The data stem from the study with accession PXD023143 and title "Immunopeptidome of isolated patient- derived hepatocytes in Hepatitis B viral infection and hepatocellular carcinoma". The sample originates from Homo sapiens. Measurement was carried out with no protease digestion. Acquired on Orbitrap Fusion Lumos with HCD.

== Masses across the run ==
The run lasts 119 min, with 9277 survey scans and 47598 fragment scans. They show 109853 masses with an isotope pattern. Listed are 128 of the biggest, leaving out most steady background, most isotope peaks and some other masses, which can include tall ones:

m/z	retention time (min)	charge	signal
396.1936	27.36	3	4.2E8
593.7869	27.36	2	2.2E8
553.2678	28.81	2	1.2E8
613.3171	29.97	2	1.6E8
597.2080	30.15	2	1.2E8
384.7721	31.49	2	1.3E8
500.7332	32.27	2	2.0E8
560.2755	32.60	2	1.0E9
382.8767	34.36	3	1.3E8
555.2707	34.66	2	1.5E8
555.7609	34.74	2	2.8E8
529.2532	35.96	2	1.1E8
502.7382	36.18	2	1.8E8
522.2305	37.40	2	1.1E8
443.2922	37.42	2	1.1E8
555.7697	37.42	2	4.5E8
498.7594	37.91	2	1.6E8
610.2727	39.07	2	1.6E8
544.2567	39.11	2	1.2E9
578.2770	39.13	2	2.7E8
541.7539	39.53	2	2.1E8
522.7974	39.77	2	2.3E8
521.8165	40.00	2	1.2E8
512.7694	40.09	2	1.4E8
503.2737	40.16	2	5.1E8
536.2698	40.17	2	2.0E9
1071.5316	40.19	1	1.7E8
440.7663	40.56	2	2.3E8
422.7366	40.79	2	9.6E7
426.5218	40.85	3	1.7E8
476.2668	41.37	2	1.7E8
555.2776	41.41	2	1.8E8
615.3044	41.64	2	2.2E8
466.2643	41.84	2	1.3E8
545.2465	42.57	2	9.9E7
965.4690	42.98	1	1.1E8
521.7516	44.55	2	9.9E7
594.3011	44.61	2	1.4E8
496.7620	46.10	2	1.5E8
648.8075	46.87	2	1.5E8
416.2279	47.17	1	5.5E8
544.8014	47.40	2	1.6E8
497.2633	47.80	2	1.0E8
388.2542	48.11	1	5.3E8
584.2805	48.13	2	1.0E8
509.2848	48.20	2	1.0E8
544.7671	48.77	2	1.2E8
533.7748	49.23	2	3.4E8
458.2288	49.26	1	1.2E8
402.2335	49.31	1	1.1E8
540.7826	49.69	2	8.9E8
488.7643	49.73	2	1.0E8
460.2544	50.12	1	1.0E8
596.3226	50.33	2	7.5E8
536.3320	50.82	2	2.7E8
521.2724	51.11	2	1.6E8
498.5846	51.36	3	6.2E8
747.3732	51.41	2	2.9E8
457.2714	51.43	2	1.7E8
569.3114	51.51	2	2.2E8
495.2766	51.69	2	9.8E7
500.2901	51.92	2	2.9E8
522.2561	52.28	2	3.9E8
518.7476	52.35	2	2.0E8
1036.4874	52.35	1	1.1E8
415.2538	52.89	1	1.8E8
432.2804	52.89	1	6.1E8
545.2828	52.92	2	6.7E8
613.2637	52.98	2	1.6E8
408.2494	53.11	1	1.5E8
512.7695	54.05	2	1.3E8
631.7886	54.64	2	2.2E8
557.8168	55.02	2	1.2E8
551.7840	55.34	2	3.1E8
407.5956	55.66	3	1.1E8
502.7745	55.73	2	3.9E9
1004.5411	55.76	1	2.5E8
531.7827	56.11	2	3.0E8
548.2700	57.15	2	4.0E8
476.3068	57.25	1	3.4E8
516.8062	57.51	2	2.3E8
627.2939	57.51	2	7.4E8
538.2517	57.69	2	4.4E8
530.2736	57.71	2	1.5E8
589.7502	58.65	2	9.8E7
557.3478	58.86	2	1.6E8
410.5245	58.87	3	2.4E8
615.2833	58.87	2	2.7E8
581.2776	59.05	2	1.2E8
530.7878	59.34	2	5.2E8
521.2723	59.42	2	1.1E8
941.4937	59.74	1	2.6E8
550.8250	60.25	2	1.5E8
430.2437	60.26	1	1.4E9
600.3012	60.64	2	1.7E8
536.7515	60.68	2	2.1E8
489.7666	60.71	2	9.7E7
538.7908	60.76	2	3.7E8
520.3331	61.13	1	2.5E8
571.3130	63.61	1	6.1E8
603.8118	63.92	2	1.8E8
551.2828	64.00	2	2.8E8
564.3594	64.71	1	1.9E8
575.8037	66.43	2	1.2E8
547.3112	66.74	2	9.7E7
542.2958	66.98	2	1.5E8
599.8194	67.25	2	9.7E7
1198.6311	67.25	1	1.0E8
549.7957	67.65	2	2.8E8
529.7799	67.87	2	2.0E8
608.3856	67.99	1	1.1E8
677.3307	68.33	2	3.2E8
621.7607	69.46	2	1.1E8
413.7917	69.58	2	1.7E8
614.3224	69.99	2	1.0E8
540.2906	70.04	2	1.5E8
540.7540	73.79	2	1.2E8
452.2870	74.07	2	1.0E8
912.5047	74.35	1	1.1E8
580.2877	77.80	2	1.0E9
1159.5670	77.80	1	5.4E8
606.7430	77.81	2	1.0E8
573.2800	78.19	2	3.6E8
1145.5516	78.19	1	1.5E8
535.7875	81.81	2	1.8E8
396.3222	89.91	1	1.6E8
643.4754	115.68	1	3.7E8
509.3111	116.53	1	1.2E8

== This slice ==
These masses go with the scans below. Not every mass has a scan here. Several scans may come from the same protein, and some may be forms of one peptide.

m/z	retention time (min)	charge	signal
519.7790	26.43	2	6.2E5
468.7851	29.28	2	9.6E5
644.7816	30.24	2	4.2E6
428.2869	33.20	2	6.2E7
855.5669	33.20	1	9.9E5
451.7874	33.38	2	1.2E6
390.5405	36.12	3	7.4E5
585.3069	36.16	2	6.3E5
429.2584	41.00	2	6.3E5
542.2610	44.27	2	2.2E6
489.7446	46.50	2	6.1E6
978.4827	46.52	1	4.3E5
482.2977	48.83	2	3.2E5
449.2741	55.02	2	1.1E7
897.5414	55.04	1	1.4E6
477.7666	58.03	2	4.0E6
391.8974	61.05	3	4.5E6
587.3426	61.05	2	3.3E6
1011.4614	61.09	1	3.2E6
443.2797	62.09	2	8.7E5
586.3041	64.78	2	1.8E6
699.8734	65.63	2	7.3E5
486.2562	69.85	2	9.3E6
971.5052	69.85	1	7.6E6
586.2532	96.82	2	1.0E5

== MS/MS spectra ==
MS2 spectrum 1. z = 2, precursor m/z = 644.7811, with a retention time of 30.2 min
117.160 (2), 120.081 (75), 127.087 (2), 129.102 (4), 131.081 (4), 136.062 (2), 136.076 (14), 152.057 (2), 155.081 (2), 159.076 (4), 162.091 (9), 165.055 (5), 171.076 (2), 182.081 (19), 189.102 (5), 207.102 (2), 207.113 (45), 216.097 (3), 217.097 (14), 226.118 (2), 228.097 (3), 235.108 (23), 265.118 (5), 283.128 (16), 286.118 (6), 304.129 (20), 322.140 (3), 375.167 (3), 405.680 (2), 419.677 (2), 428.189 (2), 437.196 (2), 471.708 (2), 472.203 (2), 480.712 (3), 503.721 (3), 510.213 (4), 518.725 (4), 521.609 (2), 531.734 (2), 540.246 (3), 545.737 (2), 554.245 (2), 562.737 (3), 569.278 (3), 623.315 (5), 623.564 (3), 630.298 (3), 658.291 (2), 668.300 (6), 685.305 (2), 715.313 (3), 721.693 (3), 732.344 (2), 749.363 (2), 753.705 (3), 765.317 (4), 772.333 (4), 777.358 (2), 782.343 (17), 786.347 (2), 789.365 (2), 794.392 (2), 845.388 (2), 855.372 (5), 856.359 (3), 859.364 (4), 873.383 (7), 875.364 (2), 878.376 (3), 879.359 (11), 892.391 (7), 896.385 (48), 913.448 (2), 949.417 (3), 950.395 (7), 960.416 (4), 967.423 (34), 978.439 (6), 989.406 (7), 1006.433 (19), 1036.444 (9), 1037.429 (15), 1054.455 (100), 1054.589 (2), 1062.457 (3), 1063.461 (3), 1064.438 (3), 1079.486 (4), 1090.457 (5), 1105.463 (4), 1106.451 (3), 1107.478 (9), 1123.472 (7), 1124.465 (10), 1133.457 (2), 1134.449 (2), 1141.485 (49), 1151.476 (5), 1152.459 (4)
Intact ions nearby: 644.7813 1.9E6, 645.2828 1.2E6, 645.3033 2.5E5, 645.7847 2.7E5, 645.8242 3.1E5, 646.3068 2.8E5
Best candidate: FSSANNRDNTY
How sure: 0.99
Source protein: Fibrinogen alpha chain (FGA, P02671)
Fragment matches: 120.08 -> immonium F, 131.08 -> internal SA-CO, 136.08 -> immonium Y, 159.08 -> internal SA, 182.08 -> y1, 207.11 -> a2, 216.10 -> internal NT, 217.10 -> b2-H2O, 235.11 -> b2, 265.12 -> y2-H2O, 283.13 -> y2, 304.13 -> b3-H2O, 322.14 -> b3, 375.17 -> b4-H2O, 503.72 -> b9++, 518.73 -> y9-H2O++, 554.25 -> b10++, 562.74 -> y10-NH3++, 668.30 -> y5, 765.32 -> y6-NH3, 777.36 -> b7, 782.34 -> y6, 875.36 -> b8-NH3, 878.38 -> y7-H2O, 879.36 -> y7-NH3, 892.39 -> b8, 896.39 -> y7, 949.42 -> y8-H2O, 950.40 -> y8-NH3, 967.42 -> y8, 978.44 -> a9, 989.41 -> b9-NH3, 1006.43 -> b9, 1036.44 -> y9-H2O, 1037.43 -> y9-NH3, 1054.46 -> y9, 1079.49 -> a10, 1090.46 -> b10-NH3, 1107.48 -> b10, 1123.47 -> y10-H2O, 1124.47 -> y10-NH3, 1141.49 -> y10

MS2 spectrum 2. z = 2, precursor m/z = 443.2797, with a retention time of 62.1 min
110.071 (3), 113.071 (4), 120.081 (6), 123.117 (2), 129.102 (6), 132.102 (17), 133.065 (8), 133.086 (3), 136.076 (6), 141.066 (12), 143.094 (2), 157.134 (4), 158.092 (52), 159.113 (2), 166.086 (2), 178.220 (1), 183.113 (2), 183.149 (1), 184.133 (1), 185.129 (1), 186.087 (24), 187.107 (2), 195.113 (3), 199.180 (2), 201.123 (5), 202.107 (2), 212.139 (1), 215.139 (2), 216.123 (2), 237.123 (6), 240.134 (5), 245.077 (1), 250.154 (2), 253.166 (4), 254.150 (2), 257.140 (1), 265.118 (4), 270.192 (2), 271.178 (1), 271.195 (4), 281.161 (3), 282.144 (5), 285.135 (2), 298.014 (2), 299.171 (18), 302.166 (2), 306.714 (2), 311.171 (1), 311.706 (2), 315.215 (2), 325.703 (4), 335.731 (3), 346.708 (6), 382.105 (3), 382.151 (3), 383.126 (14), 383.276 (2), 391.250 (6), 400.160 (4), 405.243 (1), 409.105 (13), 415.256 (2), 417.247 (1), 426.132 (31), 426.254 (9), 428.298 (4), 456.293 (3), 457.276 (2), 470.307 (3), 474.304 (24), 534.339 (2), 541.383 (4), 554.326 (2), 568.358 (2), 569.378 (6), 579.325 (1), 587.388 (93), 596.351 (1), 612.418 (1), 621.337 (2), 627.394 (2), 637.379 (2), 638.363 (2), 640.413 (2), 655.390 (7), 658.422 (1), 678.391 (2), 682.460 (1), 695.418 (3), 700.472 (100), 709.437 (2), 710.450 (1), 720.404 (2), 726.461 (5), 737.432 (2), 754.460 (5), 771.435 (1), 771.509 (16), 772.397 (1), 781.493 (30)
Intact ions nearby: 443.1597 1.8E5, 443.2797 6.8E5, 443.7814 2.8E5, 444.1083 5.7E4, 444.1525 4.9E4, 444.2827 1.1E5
Best candidate: NALIRSVL
How sure: 0.99
Source protein: Signal recognition particle receptor subunit alpha (SRPRA, P08240)
Fragment matches: 132.10 -> y1, 157.13 -> internal AL-CO, 158.09 -> a2, 159.11 -> internal SV-CO, 185.13 -> internal AL, 186.09 -> b2, 187.11 -> internal SV, 270.19 -> internal IR, 271.18 -> a3, 281.16 -> b3-H2O, 282.14 -> b3-NH3, 299.17 -> b3, 383.28 -> internal LIR, 456.29 -> y4-H2O, 457.28 -> y4-NH3, 470.31 -> internal LIRS, 474.30 -> y4, 568.36 -> b5, 569.38 -> y5-H2O, 587.39 -> y5, 627.39 -> a6, 637.38 -> b6-H2O, 638.36 -> b6-NH3, 655.39 -> b6, 682.46 -> y6-H2O, 700.47 -> y6, 726.46 -> a7, 737.43 -> b7-NH3, 754.46 -> b7, 771.51 -> y7

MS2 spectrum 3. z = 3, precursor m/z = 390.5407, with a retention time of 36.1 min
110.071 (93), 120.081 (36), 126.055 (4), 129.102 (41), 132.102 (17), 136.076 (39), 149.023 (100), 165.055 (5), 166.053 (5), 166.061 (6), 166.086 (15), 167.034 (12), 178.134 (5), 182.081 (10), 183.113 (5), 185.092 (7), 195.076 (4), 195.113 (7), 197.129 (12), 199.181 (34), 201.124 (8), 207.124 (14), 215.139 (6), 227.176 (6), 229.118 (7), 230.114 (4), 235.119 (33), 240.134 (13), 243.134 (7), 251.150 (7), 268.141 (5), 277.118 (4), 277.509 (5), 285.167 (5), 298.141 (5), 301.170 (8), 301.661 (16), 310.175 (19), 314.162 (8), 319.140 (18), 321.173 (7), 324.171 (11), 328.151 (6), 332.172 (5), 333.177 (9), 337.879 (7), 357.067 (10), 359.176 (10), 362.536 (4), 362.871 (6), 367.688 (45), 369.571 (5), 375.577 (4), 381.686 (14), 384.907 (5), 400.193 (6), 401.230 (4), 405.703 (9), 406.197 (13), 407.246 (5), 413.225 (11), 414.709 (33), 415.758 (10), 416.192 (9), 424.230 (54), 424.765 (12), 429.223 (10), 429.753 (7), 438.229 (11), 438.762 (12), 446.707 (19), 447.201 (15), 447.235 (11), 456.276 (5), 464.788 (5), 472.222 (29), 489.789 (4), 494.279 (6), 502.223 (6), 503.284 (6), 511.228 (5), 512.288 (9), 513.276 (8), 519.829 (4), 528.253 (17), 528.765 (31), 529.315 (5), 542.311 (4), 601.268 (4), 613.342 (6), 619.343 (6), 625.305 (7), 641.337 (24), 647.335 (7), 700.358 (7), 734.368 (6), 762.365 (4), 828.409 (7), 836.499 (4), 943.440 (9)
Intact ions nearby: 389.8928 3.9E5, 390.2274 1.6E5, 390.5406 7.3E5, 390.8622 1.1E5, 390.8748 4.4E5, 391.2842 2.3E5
Best candidate: LLDQRQPHY
How sure: 0.99
Source protein: Ephrin type-B receptor 4 (EPHB4, P54760)
Fragment matches: 110.07 -> immonium H, 136.08 -> immonium Y, 182.08 -> y1, 199.18 -> a2, 227.18 -> b2, 319.14 -> y2, 400.19 -> internal DQR, 406.20 -> y6-NH3++, 413.23 -> internal QRQ, 414.71 -> y6++, 416.19 -> y3, 472.22 -> y7++, 513.28 -> internal LDQR, 528.25 -> internal DQRQ, 528.77 -> y8++, 700.36 -> y5, 828.41 -> y6, 943.44 -> y7

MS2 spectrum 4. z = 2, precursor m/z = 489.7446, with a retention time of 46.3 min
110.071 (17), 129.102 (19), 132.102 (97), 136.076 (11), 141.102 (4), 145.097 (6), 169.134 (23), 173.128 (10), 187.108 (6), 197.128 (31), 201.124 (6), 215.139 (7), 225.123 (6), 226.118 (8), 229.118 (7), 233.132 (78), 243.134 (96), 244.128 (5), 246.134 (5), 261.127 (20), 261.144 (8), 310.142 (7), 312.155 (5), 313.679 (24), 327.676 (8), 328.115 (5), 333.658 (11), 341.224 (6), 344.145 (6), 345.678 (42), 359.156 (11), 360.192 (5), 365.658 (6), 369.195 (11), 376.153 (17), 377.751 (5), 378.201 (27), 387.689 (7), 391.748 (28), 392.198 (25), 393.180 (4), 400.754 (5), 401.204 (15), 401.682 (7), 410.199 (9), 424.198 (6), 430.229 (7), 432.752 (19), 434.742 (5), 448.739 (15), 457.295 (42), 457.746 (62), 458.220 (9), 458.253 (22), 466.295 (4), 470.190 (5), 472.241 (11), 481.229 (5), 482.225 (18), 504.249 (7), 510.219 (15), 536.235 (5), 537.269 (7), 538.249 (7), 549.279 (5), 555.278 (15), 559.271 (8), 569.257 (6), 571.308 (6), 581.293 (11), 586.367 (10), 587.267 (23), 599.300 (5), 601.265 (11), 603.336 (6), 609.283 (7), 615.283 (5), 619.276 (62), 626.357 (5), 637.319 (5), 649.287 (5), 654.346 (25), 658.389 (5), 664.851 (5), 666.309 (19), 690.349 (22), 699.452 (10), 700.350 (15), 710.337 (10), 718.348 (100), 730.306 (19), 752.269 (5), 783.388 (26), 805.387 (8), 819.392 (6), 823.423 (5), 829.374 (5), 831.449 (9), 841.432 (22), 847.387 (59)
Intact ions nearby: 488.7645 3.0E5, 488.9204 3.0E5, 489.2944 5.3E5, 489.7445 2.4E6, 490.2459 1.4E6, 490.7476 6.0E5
Best candidate: M[+15.9949]IDKDVEL
How sure: 0.99
Source protein: Cordon-bleu protein-like 1 (COBLL1, Q53SF7)
Fragment matches: 132.10 -> y1, 197.13 -> b2-CH4SO, 233.13 -> a2, 243.13 -> y2-H2O, 261.13 -> b2, 261.14 -> y2, 310.14 -> b5++, 312.16 -> b3-CH4SO, 344.15 -> internal DVE, 359.16 -> internal DKD, 376.15 -> b3, 424.20 -> b7++, 457.75 -> p-CH4SO++, 472.24 -> internal IDKD, 481.23 -> p-NH3++, 504.25 -> b4, 555.28 -> b5-CH4SO, 601.27 -> b5-H2O, 603.34 -> y5, 619.28 -> b5, 654.35 -> b6-CH4SO, 690.35 -> a6, 700.35 -> y6-H2O, 718.35 -> b6, 783.39 -> b7-CH4SO, 819.39 -> a7, 829.37 -> b7-H2O, 831.45 -> y7, 847.39 -> b7

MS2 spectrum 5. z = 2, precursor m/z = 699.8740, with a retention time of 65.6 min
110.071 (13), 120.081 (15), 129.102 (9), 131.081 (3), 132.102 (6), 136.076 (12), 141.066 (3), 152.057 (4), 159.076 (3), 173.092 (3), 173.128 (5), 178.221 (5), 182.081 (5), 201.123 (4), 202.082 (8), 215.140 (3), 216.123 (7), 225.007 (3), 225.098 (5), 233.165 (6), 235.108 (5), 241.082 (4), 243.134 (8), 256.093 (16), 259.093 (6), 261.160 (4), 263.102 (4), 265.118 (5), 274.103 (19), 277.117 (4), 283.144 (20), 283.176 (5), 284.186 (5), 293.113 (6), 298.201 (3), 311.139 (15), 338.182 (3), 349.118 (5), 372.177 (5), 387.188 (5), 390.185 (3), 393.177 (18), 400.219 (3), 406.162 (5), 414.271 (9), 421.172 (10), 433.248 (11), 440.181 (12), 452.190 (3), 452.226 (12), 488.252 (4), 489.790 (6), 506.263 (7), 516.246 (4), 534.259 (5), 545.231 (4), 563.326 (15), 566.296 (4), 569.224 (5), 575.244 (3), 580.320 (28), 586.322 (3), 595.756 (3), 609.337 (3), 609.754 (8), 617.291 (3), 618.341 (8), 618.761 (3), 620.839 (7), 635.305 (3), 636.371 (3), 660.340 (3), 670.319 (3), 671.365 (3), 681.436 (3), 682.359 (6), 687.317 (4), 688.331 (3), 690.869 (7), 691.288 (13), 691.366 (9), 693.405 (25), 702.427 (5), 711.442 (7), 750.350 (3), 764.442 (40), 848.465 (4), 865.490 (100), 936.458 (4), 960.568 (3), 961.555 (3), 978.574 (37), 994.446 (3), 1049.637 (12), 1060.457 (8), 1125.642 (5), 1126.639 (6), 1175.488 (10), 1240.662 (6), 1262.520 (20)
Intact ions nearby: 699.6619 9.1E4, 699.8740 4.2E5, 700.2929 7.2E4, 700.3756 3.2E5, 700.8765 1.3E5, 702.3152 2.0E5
Best candidate: GTDFLTAIKNRY
How sure: 0.99
Source protein: Tubulin-specific chaperone E (TBCE, Q15813)
Fragment matches: 120.08 -> immonium F, 131.08 -> a2, 136.08 -> immonium Y, 141.07 -> b2-H2O, 159.08 -> b2, 173.09 -> internal TA, 182.08 -> y1, 215.14 -> internal LT, 233.17 -> internal FL-CO, 235.11 -> internal DF-CO, 256.09 -> b3-H2O, 261.16 -> internal FL, 263.10 -> internal DF, 274.10 -> b3, 338.18 -> y2, 393.18 -> a4, 414.27 -> internal TAIK, 421.17 -> b4, 433.25 -> y7++, 452.23 -> y3, 489.79 -> y8++, 506.26 -> a5, 516.25 -> b5-H2O, 534.26 -> b5, 563.33 -> y9++, 580.32 -> y4, 609.34 -> b11++, 617.29 -> b6-H2O, 620.84 -> y10++, 635.31 -> b6, 671.37 -> y11++, 688.33 -> b7-H2O, 690.87 -> p-H2O++, 691.37 -> p-NH3++, 693.41 -> y5, 764.44 -> y6, 848.47 -> y7-NH3, 865.49 -> y7, 960.57 -> y8-H2O, 961.56 -> y8-NH3, 978.57 -> y8, 1125.64 -> y9, 1126.64 -> y9 13C, 1240.66 -> y10

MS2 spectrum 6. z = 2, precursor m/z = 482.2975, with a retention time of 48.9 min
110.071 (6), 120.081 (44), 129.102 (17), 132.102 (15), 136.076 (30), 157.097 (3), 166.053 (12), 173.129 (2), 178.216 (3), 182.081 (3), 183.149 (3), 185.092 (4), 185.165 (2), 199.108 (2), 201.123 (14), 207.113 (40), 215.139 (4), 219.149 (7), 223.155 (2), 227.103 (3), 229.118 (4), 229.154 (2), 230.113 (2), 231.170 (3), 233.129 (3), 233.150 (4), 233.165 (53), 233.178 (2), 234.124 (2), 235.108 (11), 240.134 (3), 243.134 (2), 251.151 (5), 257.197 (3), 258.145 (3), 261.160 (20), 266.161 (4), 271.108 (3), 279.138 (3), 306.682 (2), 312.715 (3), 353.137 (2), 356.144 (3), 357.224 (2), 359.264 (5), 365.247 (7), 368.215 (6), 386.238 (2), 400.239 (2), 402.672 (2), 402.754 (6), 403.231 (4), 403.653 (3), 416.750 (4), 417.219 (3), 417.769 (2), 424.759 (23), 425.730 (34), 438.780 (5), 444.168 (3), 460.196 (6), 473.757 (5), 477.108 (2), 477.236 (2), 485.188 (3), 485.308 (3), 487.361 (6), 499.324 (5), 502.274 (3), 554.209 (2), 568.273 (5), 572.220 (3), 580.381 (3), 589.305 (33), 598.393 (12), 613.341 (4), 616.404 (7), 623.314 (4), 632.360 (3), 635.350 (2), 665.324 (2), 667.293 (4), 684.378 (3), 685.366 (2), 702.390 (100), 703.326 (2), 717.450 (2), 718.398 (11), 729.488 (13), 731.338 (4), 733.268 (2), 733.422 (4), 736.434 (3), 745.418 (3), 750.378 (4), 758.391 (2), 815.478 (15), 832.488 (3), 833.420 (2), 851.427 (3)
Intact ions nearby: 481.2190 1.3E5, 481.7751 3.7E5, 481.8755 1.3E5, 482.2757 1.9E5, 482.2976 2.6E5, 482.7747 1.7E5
Best candidate: SFLEKKVL
How sure: 0.99
Source protein: Angiopoietin-2 (ANGPT2, O15123)
Fragment matches: 120.08 -> immonium F, 132.10 -> y1, 207.11 -> a2, 231.17 -> y2, 235.11 -> b2, 359.26 -> y3, 365.25 -> y6++, 386.24 -> internal EKK, 416.75 -> b7++, 438.78 -> y7++, 477.24 -> b4, 485.31 -> internal EKKV, 487.36 -> y4, 499.32 -> internal LEKK, 598.39 -> y5-H2O, 616.40 -> y5, 729.49 -> y6, 733.42 -> b6, 832.49 -> b7

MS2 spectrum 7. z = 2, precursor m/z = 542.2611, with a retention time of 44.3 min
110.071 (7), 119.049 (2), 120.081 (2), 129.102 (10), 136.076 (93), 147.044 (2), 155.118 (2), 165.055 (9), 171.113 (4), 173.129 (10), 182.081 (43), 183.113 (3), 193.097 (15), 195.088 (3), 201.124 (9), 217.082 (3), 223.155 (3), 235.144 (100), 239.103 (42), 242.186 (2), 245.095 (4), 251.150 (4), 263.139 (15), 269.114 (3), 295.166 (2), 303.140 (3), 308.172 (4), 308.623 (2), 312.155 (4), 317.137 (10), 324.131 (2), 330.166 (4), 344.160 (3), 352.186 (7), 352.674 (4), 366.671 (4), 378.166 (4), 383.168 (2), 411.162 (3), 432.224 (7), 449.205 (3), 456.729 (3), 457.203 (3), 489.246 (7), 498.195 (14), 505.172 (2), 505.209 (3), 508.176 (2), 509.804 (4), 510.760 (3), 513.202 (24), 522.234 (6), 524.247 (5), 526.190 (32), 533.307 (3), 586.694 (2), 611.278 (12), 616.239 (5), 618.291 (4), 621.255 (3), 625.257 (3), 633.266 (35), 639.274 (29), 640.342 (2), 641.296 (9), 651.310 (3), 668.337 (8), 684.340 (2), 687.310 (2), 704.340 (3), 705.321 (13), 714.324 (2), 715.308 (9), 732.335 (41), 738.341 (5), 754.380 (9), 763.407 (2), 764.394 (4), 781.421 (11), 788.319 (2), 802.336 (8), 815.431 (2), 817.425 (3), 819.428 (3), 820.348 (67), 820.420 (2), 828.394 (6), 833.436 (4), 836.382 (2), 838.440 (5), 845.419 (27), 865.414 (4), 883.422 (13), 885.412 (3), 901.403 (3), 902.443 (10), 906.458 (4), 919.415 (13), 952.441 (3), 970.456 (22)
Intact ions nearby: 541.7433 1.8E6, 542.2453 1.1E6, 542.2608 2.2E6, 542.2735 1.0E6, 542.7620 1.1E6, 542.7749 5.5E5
Best candidate: KM[+15.9949]DNQVLGY
How sure: 0.99
Source protein: Dematin (DMTN, Q08495)
Fragment matches: 136.08 -> immonium Y, 182.08 -> y1, 239.10 -> y2, 308.62 -> b5-NH3++, 317.14 -> b5++, 352.19 -> y3, 366.67 -> b6++, 457.20 -> internal DNQV, 505.17 -> internal M[+15.9949]DNQ, 505.21 -> b4, 616.24 -> b5-NH3, 633.27 -> b5, 668.34 -> b6-CH4SO, 704.34 -> a6, 714.32 -> b6-H2O, 715.31 -> b6-NH3, 732.34 -> b6, 781.42 -> b7-CH4SO, 817.43 -> a7, 828.39 -> b7-NH3, 838.44 -> b8-CH4SO, 845.42 -> b7, 885.41 -> b8-NH3, 902.44 -> b8
Probably mixed in: LSELKPM[+15.9949]SY [z=2] - 201.12 -> b2, 269.11 -> y2, 330.17 -> b3, 513.20 -> y4, 641.30 -> y5, 754.38 -> y6, 815.43 -> b7, 883.42 -> y7, 970.46 -> y8

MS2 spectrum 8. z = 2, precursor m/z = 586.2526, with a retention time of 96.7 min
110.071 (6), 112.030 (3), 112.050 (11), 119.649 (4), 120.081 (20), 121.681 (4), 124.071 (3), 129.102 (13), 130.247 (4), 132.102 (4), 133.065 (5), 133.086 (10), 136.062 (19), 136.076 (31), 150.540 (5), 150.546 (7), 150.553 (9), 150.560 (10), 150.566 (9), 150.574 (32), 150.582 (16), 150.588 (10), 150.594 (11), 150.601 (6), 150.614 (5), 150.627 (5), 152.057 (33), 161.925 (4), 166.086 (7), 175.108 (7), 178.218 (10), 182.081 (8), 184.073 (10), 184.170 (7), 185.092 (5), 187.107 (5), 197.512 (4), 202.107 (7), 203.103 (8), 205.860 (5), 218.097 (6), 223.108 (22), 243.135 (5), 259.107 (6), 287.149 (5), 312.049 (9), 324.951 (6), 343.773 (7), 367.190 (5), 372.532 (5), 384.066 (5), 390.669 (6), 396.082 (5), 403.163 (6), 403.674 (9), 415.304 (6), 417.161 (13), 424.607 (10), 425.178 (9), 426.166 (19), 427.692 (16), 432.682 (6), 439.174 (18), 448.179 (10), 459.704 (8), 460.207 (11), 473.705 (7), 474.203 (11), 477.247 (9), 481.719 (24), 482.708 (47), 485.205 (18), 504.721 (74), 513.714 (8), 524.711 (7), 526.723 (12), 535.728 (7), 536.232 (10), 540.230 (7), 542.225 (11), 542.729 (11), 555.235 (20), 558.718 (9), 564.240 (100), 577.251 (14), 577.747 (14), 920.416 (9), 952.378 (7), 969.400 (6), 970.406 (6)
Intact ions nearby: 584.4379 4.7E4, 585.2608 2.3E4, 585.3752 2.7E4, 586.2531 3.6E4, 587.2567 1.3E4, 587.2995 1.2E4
Best candidate: no reliable match

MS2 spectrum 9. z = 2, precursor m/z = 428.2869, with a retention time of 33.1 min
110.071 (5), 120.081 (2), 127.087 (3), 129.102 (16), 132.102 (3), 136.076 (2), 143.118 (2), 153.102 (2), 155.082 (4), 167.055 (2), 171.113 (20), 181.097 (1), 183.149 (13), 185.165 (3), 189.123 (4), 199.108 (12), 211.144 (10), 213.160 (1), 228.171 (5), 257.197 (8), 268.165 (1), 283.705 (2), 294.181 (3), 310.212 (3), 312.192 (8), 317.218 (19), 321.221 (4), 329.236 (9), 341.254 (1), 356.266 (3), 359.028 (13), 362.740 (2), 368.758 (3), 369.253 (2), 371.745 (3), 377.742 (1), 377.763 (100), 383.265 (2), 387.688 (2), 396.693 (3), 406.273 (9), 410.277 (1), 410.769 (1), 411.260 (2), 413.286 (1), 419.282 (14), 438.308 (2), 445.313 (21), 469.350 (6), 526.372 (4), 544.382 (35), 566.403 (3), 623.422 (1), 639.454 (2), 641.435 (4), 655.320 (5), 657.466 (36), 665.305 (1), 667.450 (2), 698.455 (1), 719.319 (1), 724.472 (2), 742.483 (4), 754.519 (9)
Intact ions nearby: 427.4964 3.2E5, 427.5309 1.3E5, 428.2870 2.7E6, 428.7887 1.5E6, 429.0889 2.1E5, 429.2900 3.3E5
Best candidate: TPLVKKGL
How sure: 0.99
Source protein: Serum amyloid P-component (APCS, P02743)
Fragment matches: 132.10 -> y1, 171.11 -> a2, 181.10 -> b2-H2O, 183.15 -> internal PL-CO, 185.17 -> internal LV-CO, 189.12 -> y2, 199.11 -> b2, 211.14 -> internal PL, 213.16 -> internal LV, 228.17 -> internal VK, 257.20 -> internal KK, 294.18 -> b3-H2O, 310.21 -> internal PLV, 312.19 -> b3, 317.22 -> y3, 329.24 -> y6++, 341.25 -> internal LVK, 356.27 -> internal VKK, 362.74 -> b7++, 369.25 -> y7-NH3++, 377.76 -> y7++, 383.27 -> a4, 411.26 -> b4, 413.29 -> internal VKKG, 419.28 -> p-H2O++, 438.31 -> internal PLVK, 445.31 -> y4, 469.35 -> internal LVKK, 544.38 -> y5, 566.40 -> internal PLVKK, 623.42 -> internal PLVKKG, 639.45 -> a6, 657.47 -> y6, 667.45 -> b6, 724.47 -> b7, 754.52 -> y7

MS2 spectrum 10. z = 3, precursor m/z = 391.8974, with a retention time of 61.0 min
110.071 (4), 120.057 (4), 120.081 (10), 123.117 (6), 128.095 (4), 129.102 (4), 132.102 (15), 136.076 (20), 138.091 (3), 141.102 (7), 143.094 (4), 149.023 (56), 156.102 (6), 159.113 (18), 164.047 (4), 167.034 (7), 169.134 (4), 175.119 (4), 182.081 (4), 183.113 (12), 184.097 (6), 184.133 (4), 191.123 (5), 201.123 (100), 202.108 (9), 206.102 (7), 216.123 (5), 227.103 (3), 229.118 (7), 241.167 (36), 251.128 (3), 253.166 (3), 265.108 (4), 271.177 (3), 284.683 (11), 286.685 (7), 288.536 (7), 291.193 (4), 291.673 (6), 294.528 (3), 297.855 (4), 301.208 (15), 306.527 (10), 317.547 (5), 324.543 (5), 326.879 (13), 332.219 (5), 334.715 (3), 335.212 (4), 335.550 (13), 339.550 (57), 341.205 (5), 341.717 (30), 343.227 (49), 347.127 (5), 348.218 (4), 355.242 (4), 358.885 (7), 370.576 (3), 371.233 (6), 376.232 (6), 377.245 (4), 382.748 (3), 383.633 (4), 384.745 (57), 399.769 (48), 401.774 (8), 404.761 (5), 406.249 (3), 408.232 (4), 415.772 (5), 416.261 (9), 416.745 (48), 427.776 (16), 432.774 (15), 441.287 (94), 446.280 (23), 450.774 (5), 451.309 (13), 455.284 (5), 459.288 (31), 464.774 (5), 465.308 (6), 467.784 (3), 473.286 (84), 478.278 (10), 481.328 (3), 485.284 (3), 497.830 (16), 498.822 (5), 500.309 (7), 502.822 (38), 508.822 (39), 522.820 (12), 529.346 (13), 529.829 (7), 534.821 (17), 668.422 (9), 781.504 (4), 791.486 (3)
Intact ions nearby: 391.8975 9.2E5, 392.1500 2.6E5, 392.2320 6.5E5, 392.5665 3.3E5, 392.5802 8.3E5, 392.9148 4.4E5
Best candidate: DLM[+15.9949]LRIQRI
How sure: 0.99
Source protein: FHF complex subunit HOOK interacting protein 2A (FHIP2A, Q5W0V3)
Fragment matches: 132.10 -> y1, 201.12 -> a2, 229.12 -> b2, 271.18 -> y2-NH3, 334.72 -> y5-NH3++, 343.23 -> y5++, 399.77 -> y6++, 416.26 -> y3, 441.29 -> y7-CH4SO++, 464.77 -> y7-NH3++, 473.29 -> y7++, 497.83 -> y8-CH4SO++, 529.35 -> y4, 529.83 -> y8++, 668.42 -> y5-NH3, 781.50 -> y6-NH3

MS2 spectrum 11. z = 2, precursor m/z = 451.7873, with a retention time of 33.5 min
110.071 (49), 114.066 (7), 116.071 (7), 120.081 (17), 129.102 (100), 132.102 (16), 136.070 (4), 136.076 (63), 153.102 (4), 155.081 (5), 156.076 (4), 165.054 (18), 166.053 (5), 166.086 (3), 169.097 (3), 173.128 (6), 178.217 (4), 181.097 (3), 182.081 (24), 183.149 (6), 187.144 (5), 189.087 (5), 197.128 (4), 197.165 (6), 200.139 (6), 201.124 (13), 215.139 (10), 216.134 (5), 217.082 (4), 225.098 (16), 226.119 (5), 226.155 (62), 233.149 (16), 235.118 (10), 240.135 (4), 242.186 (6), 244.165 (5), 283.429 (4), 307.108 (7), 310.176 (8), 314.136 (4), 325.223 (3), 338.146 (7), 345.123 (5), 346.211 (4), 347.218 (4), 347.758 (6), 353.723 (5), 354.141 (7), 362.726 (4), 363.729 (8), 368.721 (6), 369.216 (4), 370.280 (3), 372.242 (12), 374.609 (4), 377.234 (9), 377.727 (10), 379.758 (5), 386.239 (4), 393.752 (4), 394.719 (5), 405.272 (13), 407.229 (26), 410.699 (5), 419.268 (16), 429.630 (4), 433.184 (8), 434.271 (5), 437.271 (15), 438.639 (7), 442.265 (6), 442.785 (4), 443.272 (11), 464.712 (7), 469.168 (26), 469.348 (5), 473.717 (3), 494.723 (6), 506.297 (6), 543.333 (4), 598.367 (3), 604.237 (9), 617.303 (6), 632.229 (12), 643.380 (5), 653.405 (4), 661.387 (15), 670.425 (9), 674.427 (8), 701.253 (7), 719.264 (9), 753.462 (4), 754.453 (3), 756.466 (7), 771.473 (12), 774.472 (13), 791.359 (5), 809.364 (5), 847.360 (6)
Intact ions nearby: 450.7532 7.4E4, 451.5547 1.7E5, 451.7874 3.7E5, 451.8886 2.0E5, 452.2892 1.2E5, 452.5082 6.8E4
Best candidate: KIKVSNTL
How sure: 0.99
Source protein: V-type proton ATPase subunit E 1 (ATP6V1E1, P36543)
Fragment matches: 132.10 -> y1, 215.14 -> y2-H2O, 233.15 -> y2, 242.19 -> b2, 370.28 -> b3, 377.23 -> b7-H2O++, 377.73 -> b7-NH3++, 386.24 -> b7++, 442.79 -> p-H2O++, 443.27 -> p-NH3++, 469.35 -> b4, 643.38 -> y6-H2O, 661.39 -> y6, 670.43 -> b6, 753.46 -> b7-H2O, 754.45 -> b7-NH3, 756.47 -> y7-H2O, 771.47 -> b7, 774.47 -> y7
Probably mixed in: HSEDYSKVPKY [z=3] - 182.08 -> y1, 225.10 -> b2, 310.18 -> y2, 354.14 -> b3, 407.23 -> y3, 469.17 -> b4, 506.30 -> y4, 632.23 -> b5, 719.26 -> b6, 847.36 -> b7

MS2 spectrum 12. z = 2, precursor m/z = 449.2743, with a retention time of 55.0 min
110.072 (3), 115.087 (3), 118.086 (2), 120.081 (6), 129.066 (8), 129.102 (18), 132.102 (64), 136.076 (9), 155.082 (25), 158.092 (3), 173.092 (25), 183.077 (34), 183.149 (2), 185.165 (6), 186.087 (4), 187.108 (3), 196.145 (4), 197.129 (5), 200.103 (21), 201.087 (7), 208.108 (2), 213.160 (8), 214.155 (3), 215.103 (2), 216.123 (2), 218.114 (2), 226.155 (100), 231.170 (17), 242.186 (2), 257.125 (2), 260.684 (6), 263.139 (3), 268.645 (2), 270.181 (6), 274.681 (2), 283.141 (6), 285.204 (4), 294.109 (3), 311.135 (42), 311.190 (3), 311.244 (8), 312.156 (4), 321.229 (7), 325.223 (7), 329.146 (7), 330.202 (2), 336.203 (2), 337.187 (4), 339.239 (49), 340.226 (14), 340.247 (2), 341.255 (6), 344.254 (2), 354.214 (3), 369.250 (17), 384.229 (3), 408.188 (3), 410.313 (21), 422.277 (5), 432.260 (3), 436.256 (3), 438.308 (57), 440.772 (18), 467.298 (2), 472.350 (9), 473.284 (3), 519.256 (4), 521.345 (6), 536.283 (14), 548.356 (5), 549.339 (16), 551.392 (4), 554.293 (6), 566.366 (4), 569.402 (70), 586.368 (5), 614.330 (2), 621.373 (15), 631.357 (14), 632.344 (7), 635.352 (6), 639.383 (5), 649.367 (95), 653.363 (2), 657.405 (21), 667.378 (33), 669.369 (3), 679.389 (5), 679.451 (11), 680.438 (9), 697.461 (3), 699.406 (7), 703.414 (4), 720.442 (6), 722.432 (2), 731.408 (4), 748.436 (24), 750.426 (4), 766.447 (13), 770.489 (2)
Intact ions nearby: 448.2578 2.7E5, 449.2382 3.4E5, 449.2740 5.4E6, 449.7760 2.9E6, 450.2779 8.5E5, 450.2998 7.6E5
Best candidate: EAQPKIVL
How sure: 0.99
Source protein: Serum amyloid P-component (APCS, P02743)
Fragment matches: 132.10 -> y1, 173.09 -> a2, 183.08 -> b2-H2O, 200.10 -> internal AQ, 201.09 -> b2, 213.16 -> y2-H2O, 226.16 -> internal PK, 231.17 -> y2, 242.19 -> internal KI, 268.65 -> b5-H2O++, 285.20 -> y5++, 311.14 -> b3-H2O, 329.15 -> b3, 339.24 -> internal PKI, 341.26 -> internal KIV, 344.25 -> y3, 354.21 -> internal QPK, 408.19 -> b4-H2O, 438.31 -> internal PKIV, 467.30 -> internal QPKI, 472.35 -> y4, 536.28 -> b5-H2O, 554.29 -> b5, 569.40 -> y5, 639.38 -> a6, 649.37 -> b6-H2O, 667.38 -> b6, 680.44 -> y6-NH3, 697.46 -> y6, 748.44 -> b7-H2O, 766.45 -> b7

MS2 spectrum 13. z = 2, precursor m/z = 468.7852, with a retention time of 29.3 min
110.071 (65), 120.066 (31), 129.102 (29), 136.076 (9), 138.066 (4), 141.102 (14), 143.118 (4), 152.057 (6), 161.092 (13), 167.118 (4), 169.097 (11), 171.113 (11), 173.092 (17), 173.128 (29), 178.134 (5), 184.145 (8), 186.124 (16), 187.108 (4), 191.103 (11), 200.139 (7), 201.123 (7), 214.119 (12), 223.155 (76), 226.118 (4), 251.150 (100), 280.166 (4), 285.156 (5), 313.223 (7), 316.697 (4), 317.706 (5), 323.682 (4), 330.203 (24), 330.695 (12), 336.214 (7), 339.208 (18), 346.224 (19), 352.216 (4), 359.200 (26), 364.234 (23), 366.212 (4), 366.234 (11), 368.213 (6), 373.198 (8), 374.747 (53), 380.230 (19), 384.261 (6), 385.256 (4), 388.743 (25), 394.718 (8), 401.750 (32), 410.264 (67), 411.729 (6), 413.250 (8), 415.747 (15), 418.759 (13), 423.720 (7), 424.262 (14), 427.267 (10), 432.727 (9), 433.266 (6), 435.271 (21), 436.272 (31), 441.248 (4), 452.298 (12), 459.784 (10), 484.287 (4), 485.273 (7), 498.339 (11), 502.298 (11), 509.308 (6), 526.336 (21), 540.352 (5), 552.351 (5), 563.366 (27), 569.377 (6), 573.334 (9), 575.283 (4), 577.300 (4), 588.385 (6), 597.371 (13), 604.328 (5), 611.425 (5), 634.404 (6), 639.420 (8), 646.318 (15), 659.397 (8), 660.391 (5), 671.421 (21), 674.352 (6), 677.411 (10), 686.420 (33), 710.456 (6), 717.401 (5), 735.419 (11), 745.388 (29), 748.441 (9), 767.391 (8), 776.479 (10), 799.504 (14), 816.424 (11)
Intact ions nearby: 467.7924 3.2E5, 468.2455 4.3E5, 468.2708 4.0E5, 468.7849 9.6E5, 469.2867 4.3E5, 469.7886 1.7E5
Best candidate: HLIAKNVAA
How sure: 0.99
Source protein: Signal recognition particle receptor subunit alpha (SRPRA, P08240)
Fragment matches: 110.07 -> immonium H, 143.12 -> internal VA-CO, 161.09 -> y2, 171.11 -> internal VA, 186.12 -> internal NV-CO, 200.14 -> internal AK, 214.12 -> internal NV, 223.16 -> a2, 251.15 -> b2, 285.16 -> internal NVA, 313.22 -> internal IAK, 330.20 -> b6-H2O++, 330.70 -> b6-NH3++, 339.21 -> b6++, 346.22 -> b3-H2O, 364.23 -> b3, 380.23 -> b7-NH3++, 388.74 -> b7++, 413.25 -> internal AKNV, 415.75 -> b8-NH3++, 424.26 -> b8++, 427.27 -> internal IAKN, 435.27 -> b4, 459.78 -> p-H2O++, 485.27 -> y5-NH3, 502.30 -> y5, 563.37 -> b5, 573.33 -> y6, 659.40 -> b6-H2O, 677.41 -> b6, 686.42 -> y7, 776.48 -> b7, 799.50 -> y8

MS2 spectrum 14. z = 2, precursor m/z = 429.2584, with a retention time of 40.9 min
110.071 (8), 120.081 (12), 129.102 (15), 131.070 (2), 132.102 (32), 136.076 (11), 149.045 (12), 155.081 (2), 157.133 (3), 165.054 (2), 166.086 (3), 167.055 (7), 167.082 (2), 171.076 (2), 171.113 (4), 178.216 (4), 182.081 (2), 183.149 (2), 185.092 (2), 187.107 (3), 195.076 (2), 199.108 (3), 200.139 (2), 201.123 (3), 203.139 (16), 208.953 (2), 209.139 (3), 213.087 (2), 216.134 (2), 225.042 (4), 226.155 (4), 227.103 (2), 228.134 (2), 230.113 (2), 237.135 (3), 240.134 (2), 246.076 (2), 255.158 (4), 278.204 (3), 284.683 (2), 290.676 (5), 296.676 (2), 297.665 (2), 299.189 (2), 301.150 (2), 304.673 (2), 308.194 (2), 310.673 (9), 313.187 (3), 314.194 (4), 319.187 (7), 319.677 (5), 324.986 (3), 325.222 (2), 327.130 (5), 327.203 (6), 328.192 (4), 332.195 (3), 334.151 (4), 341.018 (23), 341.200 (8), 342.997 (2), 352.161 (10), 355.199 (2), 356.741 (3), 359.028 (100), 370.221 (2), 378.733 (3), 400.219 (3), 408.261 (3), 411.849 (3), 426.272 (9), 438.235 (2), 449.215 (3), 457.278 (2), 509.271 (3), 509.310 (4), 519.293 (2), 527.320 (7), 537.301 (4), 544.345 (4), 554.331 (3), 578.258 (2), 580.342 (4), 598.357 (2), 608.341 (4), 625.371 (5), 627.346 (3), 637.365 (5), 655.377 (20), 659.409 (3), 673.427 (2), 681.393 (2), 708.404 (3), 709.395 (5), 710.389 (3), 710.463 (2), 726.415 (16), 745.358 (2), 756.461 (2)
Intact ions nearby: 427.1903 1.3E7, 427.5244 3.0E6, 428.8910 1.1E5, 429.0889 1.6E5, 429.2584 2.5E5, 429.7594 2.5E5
Best candidate: TPKVTQAL
How sure: 0.99
Source protein: Integrator complex assembly factor BRAT1 (BRAT1, Q6PJG6)
Fragment matches: 132.10 -> y1, 171.11 -> a2, 199.11 -> b2, 203.14 -> y2, 255.16 -> b5-H2O++, 301.15 -> internal TQA, 313.19 -> y3-H2O, 319.19 -> b6-H2O++, 319.68 -> b6-NH3++, 325.22 -> internal PKV, 327.20 -> b3, 328.19 -> b6++, 355.20 -> b7-NH3++, 370.22 -> y7-NH3++, 378.73 -> y7++, 400.22 -> internal VTQA, 408.26 -> b4-H2O, 426.27 -> b4, 457.28 -> internal KVTQ, 509.31 -> b5-H2O, 527.32 -> b5, 554.33 -> internal PKVTQ, 625.37 -> internal PKVTQA, 637.37 -> b6-H2O, 655.38 -> b6, 659.41 -> y6, 708.40 -> b7-H2O, 709.40 -> b7-NH3, 726.42 -> b7, 756.46 -> y7

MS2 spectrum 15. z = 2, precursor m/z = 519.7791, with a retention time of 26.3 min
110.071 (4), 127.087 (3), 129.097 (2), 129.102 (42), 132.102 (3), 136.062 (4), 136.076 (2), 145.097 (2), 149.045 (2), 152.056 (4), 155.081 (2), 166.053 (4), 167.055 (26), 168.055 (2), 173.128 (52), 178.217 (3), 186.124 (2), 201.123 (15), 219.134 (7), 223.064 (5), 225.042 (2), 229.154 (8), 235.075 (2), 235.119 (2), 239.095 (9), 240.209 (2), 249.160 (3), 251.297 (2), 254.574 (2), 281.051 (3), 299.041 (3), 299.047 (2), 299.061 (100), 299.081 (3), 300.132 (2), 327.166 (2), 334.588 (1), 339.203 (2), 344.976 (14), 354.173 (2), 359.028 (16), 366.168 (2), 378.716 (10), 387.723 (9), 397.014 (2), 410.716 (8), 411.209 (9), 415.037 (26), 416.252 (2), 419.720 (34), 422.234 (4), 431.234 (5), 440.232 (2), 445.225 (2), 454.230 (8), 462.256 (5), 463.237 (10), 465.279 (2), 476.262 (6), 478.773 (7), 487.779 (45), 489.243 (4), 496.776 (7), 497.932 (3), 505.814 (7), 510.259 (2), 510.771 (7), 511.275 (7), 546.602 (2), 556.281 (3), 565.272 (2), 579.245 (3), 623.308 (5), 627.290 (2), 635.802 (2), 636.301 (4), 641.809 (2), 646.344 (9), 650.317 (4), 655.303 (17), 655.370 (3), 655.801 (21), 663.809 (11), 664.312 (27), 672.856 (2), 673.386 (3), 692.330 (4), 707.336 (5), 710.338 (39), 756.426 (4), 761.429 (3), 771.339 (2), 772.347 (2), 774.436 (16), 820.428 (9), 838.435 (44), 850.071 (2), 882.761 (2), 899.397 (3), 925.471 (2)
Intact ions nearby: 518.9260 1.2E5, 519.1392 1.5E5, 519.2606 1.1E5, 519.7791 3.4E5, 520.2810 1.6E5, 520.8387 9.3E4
Best candidate: SLKSKEM[+15.9949]SL
How sure: 0.99
Source protein: Transducin-like enhancer protein 1 (TLE1, Q04724)
Fragment matches: 132.10 -> y1, 173.13 -> a2, 201.12 -> b2, 219.13 -> y2, 366.17 -> y3, 387.72 -> y7-CH4SO++, 410.72 -> b7++, 411.21 -> y7-NH3++, 416.25 -> b4, 419.72 -> y7++, 445.23 -> b8-H2O++, 454.23 -> b8++, 476.26 -> y8++, 487.78 -> p-CH4SO++, 510.77 -> p-H2O++, 511.28 -> p-H2O++ 13C, 623.31 -> y5, 646.34 -> y6-CH4SO, 655.37 -> b6-H2O, 673.39 -> b6, 692.33 -> y6-H2O, 710.34 -> y6, 756.43 -> b7-CH4SO, 774.44 -> y7-CH4SO, 820.43 -> b7, 838.44 -> y7

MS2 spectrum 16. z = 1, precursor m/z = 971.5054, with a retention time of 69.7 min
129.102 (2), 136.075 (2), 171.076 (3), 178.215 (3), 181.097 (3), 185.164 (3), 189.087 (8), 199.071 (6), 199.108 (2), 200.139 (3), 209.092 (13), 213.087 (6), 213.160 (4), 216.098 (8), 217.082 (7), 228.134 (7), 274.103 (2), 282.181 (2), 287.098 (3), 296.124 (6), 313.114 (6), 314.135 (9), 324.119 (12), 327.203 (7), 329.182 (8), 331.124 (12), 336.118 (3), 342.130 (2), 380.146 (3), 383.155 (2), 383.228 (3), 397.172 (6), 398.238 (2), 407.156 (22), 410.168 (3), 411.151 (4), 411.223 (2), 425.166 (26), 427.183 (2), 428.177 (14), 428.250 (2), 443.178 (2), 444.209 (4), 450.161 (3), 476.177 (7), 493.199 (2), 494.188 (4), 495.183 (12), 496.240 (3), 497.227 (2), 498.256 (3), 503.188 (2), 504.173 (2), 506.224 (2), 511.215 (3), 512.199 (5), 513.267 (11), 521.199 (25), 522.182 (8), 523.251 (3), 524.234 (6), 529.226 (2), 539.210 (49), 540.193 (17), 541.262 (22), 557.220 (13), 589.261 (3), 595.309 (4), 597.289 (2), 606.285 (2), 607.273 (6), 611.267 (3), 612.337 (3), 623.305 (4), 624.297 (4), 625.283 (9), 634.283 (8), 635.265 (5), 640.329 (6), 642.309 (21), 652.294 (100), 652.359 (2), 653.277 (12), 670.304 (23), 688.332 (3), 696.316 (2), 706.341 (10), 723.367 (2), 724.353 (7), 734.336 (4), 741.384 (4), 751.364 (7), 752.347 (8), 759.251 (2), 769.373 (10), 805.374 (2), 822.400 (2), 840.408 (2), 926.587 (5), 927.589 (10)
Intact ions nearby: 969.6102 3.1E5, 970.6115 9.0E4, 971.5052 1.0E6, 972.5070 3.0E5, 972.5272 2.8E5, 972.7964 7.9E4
Best candidate: EPDTNLVAL
How sure: 0.99
Source protein: Activator of 90 kDa heat shock protein ATPase homolog 1 (AHSA1, O95433)
Fragment matches: 199.11 -> a2, 313.11 -> internal DTN-H2O, 314.14 -> a3, 327.20 -> internal NLV, 329.18 -> internal TNL, 331.12 -> internal DTN, 342.13 -> b3, 398.24 -> internal NLVA, 425.17 -> b4-H2O, 428.18 -> internal PDTN, 428.25 -> internal TNLV, 443.18 -> b4, 444.21 -> internal DTNL, 529.23 -> a5, 539.21 -> b5-H2O, 540.19 -> b5-NH3, 541.26 -> internal PDTNL, 557.22 -> b5, 640.33 -> internal PDTNLV, 642.31 -> a6, 652.29 -> b6-H2O, 653.28 -> b6-NH3, 670.30 -> b6, 751.36 -> b7-H2O, 752.35 -> b7-NH3, 769.37 -> b7, 822.40 -> b8-H2O, 840.41 -> b8

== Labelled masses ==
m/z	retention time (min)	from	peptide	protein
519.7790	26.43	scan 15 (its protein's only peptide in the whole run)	SLKSKEM[+15.9949]SL	TLE1 (rests on one peptide)
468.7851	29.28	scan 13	HLIAKNVAA	SRPRA
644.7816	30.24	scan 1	FSSANNRDNTY	FGA
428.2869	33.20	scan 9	TPLVKKGL	APCS
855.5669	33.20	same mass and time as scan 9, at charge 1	TPLVKKGL	APCS
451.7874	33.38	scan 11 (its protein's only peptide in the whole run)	KIKVSNTL	ATP6V1E1 (rests on one peptide)
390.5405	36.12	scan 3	LLDQRQPHY	EPHB4
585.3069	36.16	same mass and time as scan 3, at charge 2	LLDQRQPHY	EPHB4
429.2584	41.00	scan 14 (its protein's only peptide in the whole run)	TPKVTQAL	BRAT1 (rests on one peptide)
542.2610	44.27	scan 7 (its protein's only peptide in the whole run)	KM[+15.9949]DNQVLGY	DMTN (rests on one peptide)
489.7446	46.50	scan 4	M[+15.9949]IDKDVEL	COBLL1
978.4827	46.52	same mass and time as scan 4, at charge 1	M[+15.9949]IDKDVEL	COBLL1
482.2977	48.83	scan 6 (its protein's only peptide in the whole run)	SFLEKKVL	ANGPT2 (rests on one peptide)
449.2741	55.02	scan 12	EAQPKIVL	APCS
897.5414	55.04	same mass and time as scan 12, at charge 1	EAQPKIVL	APCS
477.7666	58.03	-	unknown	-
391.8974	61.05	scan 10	DLM[+15.9949]LRIQRI	FHIP2A
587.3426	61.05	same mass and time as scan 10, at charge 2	DLM[+15.9949]LRIQRI	FHIP2A
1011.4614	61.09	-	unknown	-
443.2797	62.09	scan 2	NALIRSVL	SRPRA
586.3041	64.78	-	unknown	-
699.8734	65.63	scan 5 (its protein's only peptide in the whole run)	GTDFLTAIKNRY	TBCE (rests on one peptide)
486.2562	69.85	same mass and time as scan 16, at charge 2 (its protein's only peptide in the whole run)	EPDTNLVAL	AHSA1 (rests on one peptide)
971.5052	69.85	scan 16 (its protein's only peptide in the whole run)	EPDTNLVAL	AHSA1 (rests on one peptide)
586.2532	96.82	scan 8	unknown	-

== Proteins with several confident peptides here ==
- Scans 2 and 13: 2 peptides of Signal recognition particle receptor subunit alpha (SRPRA, P08240). These scans cover residues 30-37 and 348-356 of its 638 residues.
- Scans 9 and 12: 2 peptides of Serum amyloid P-component (APCS, P02743). These scans cover residues 131-138 and 145-152 of its 223 residues.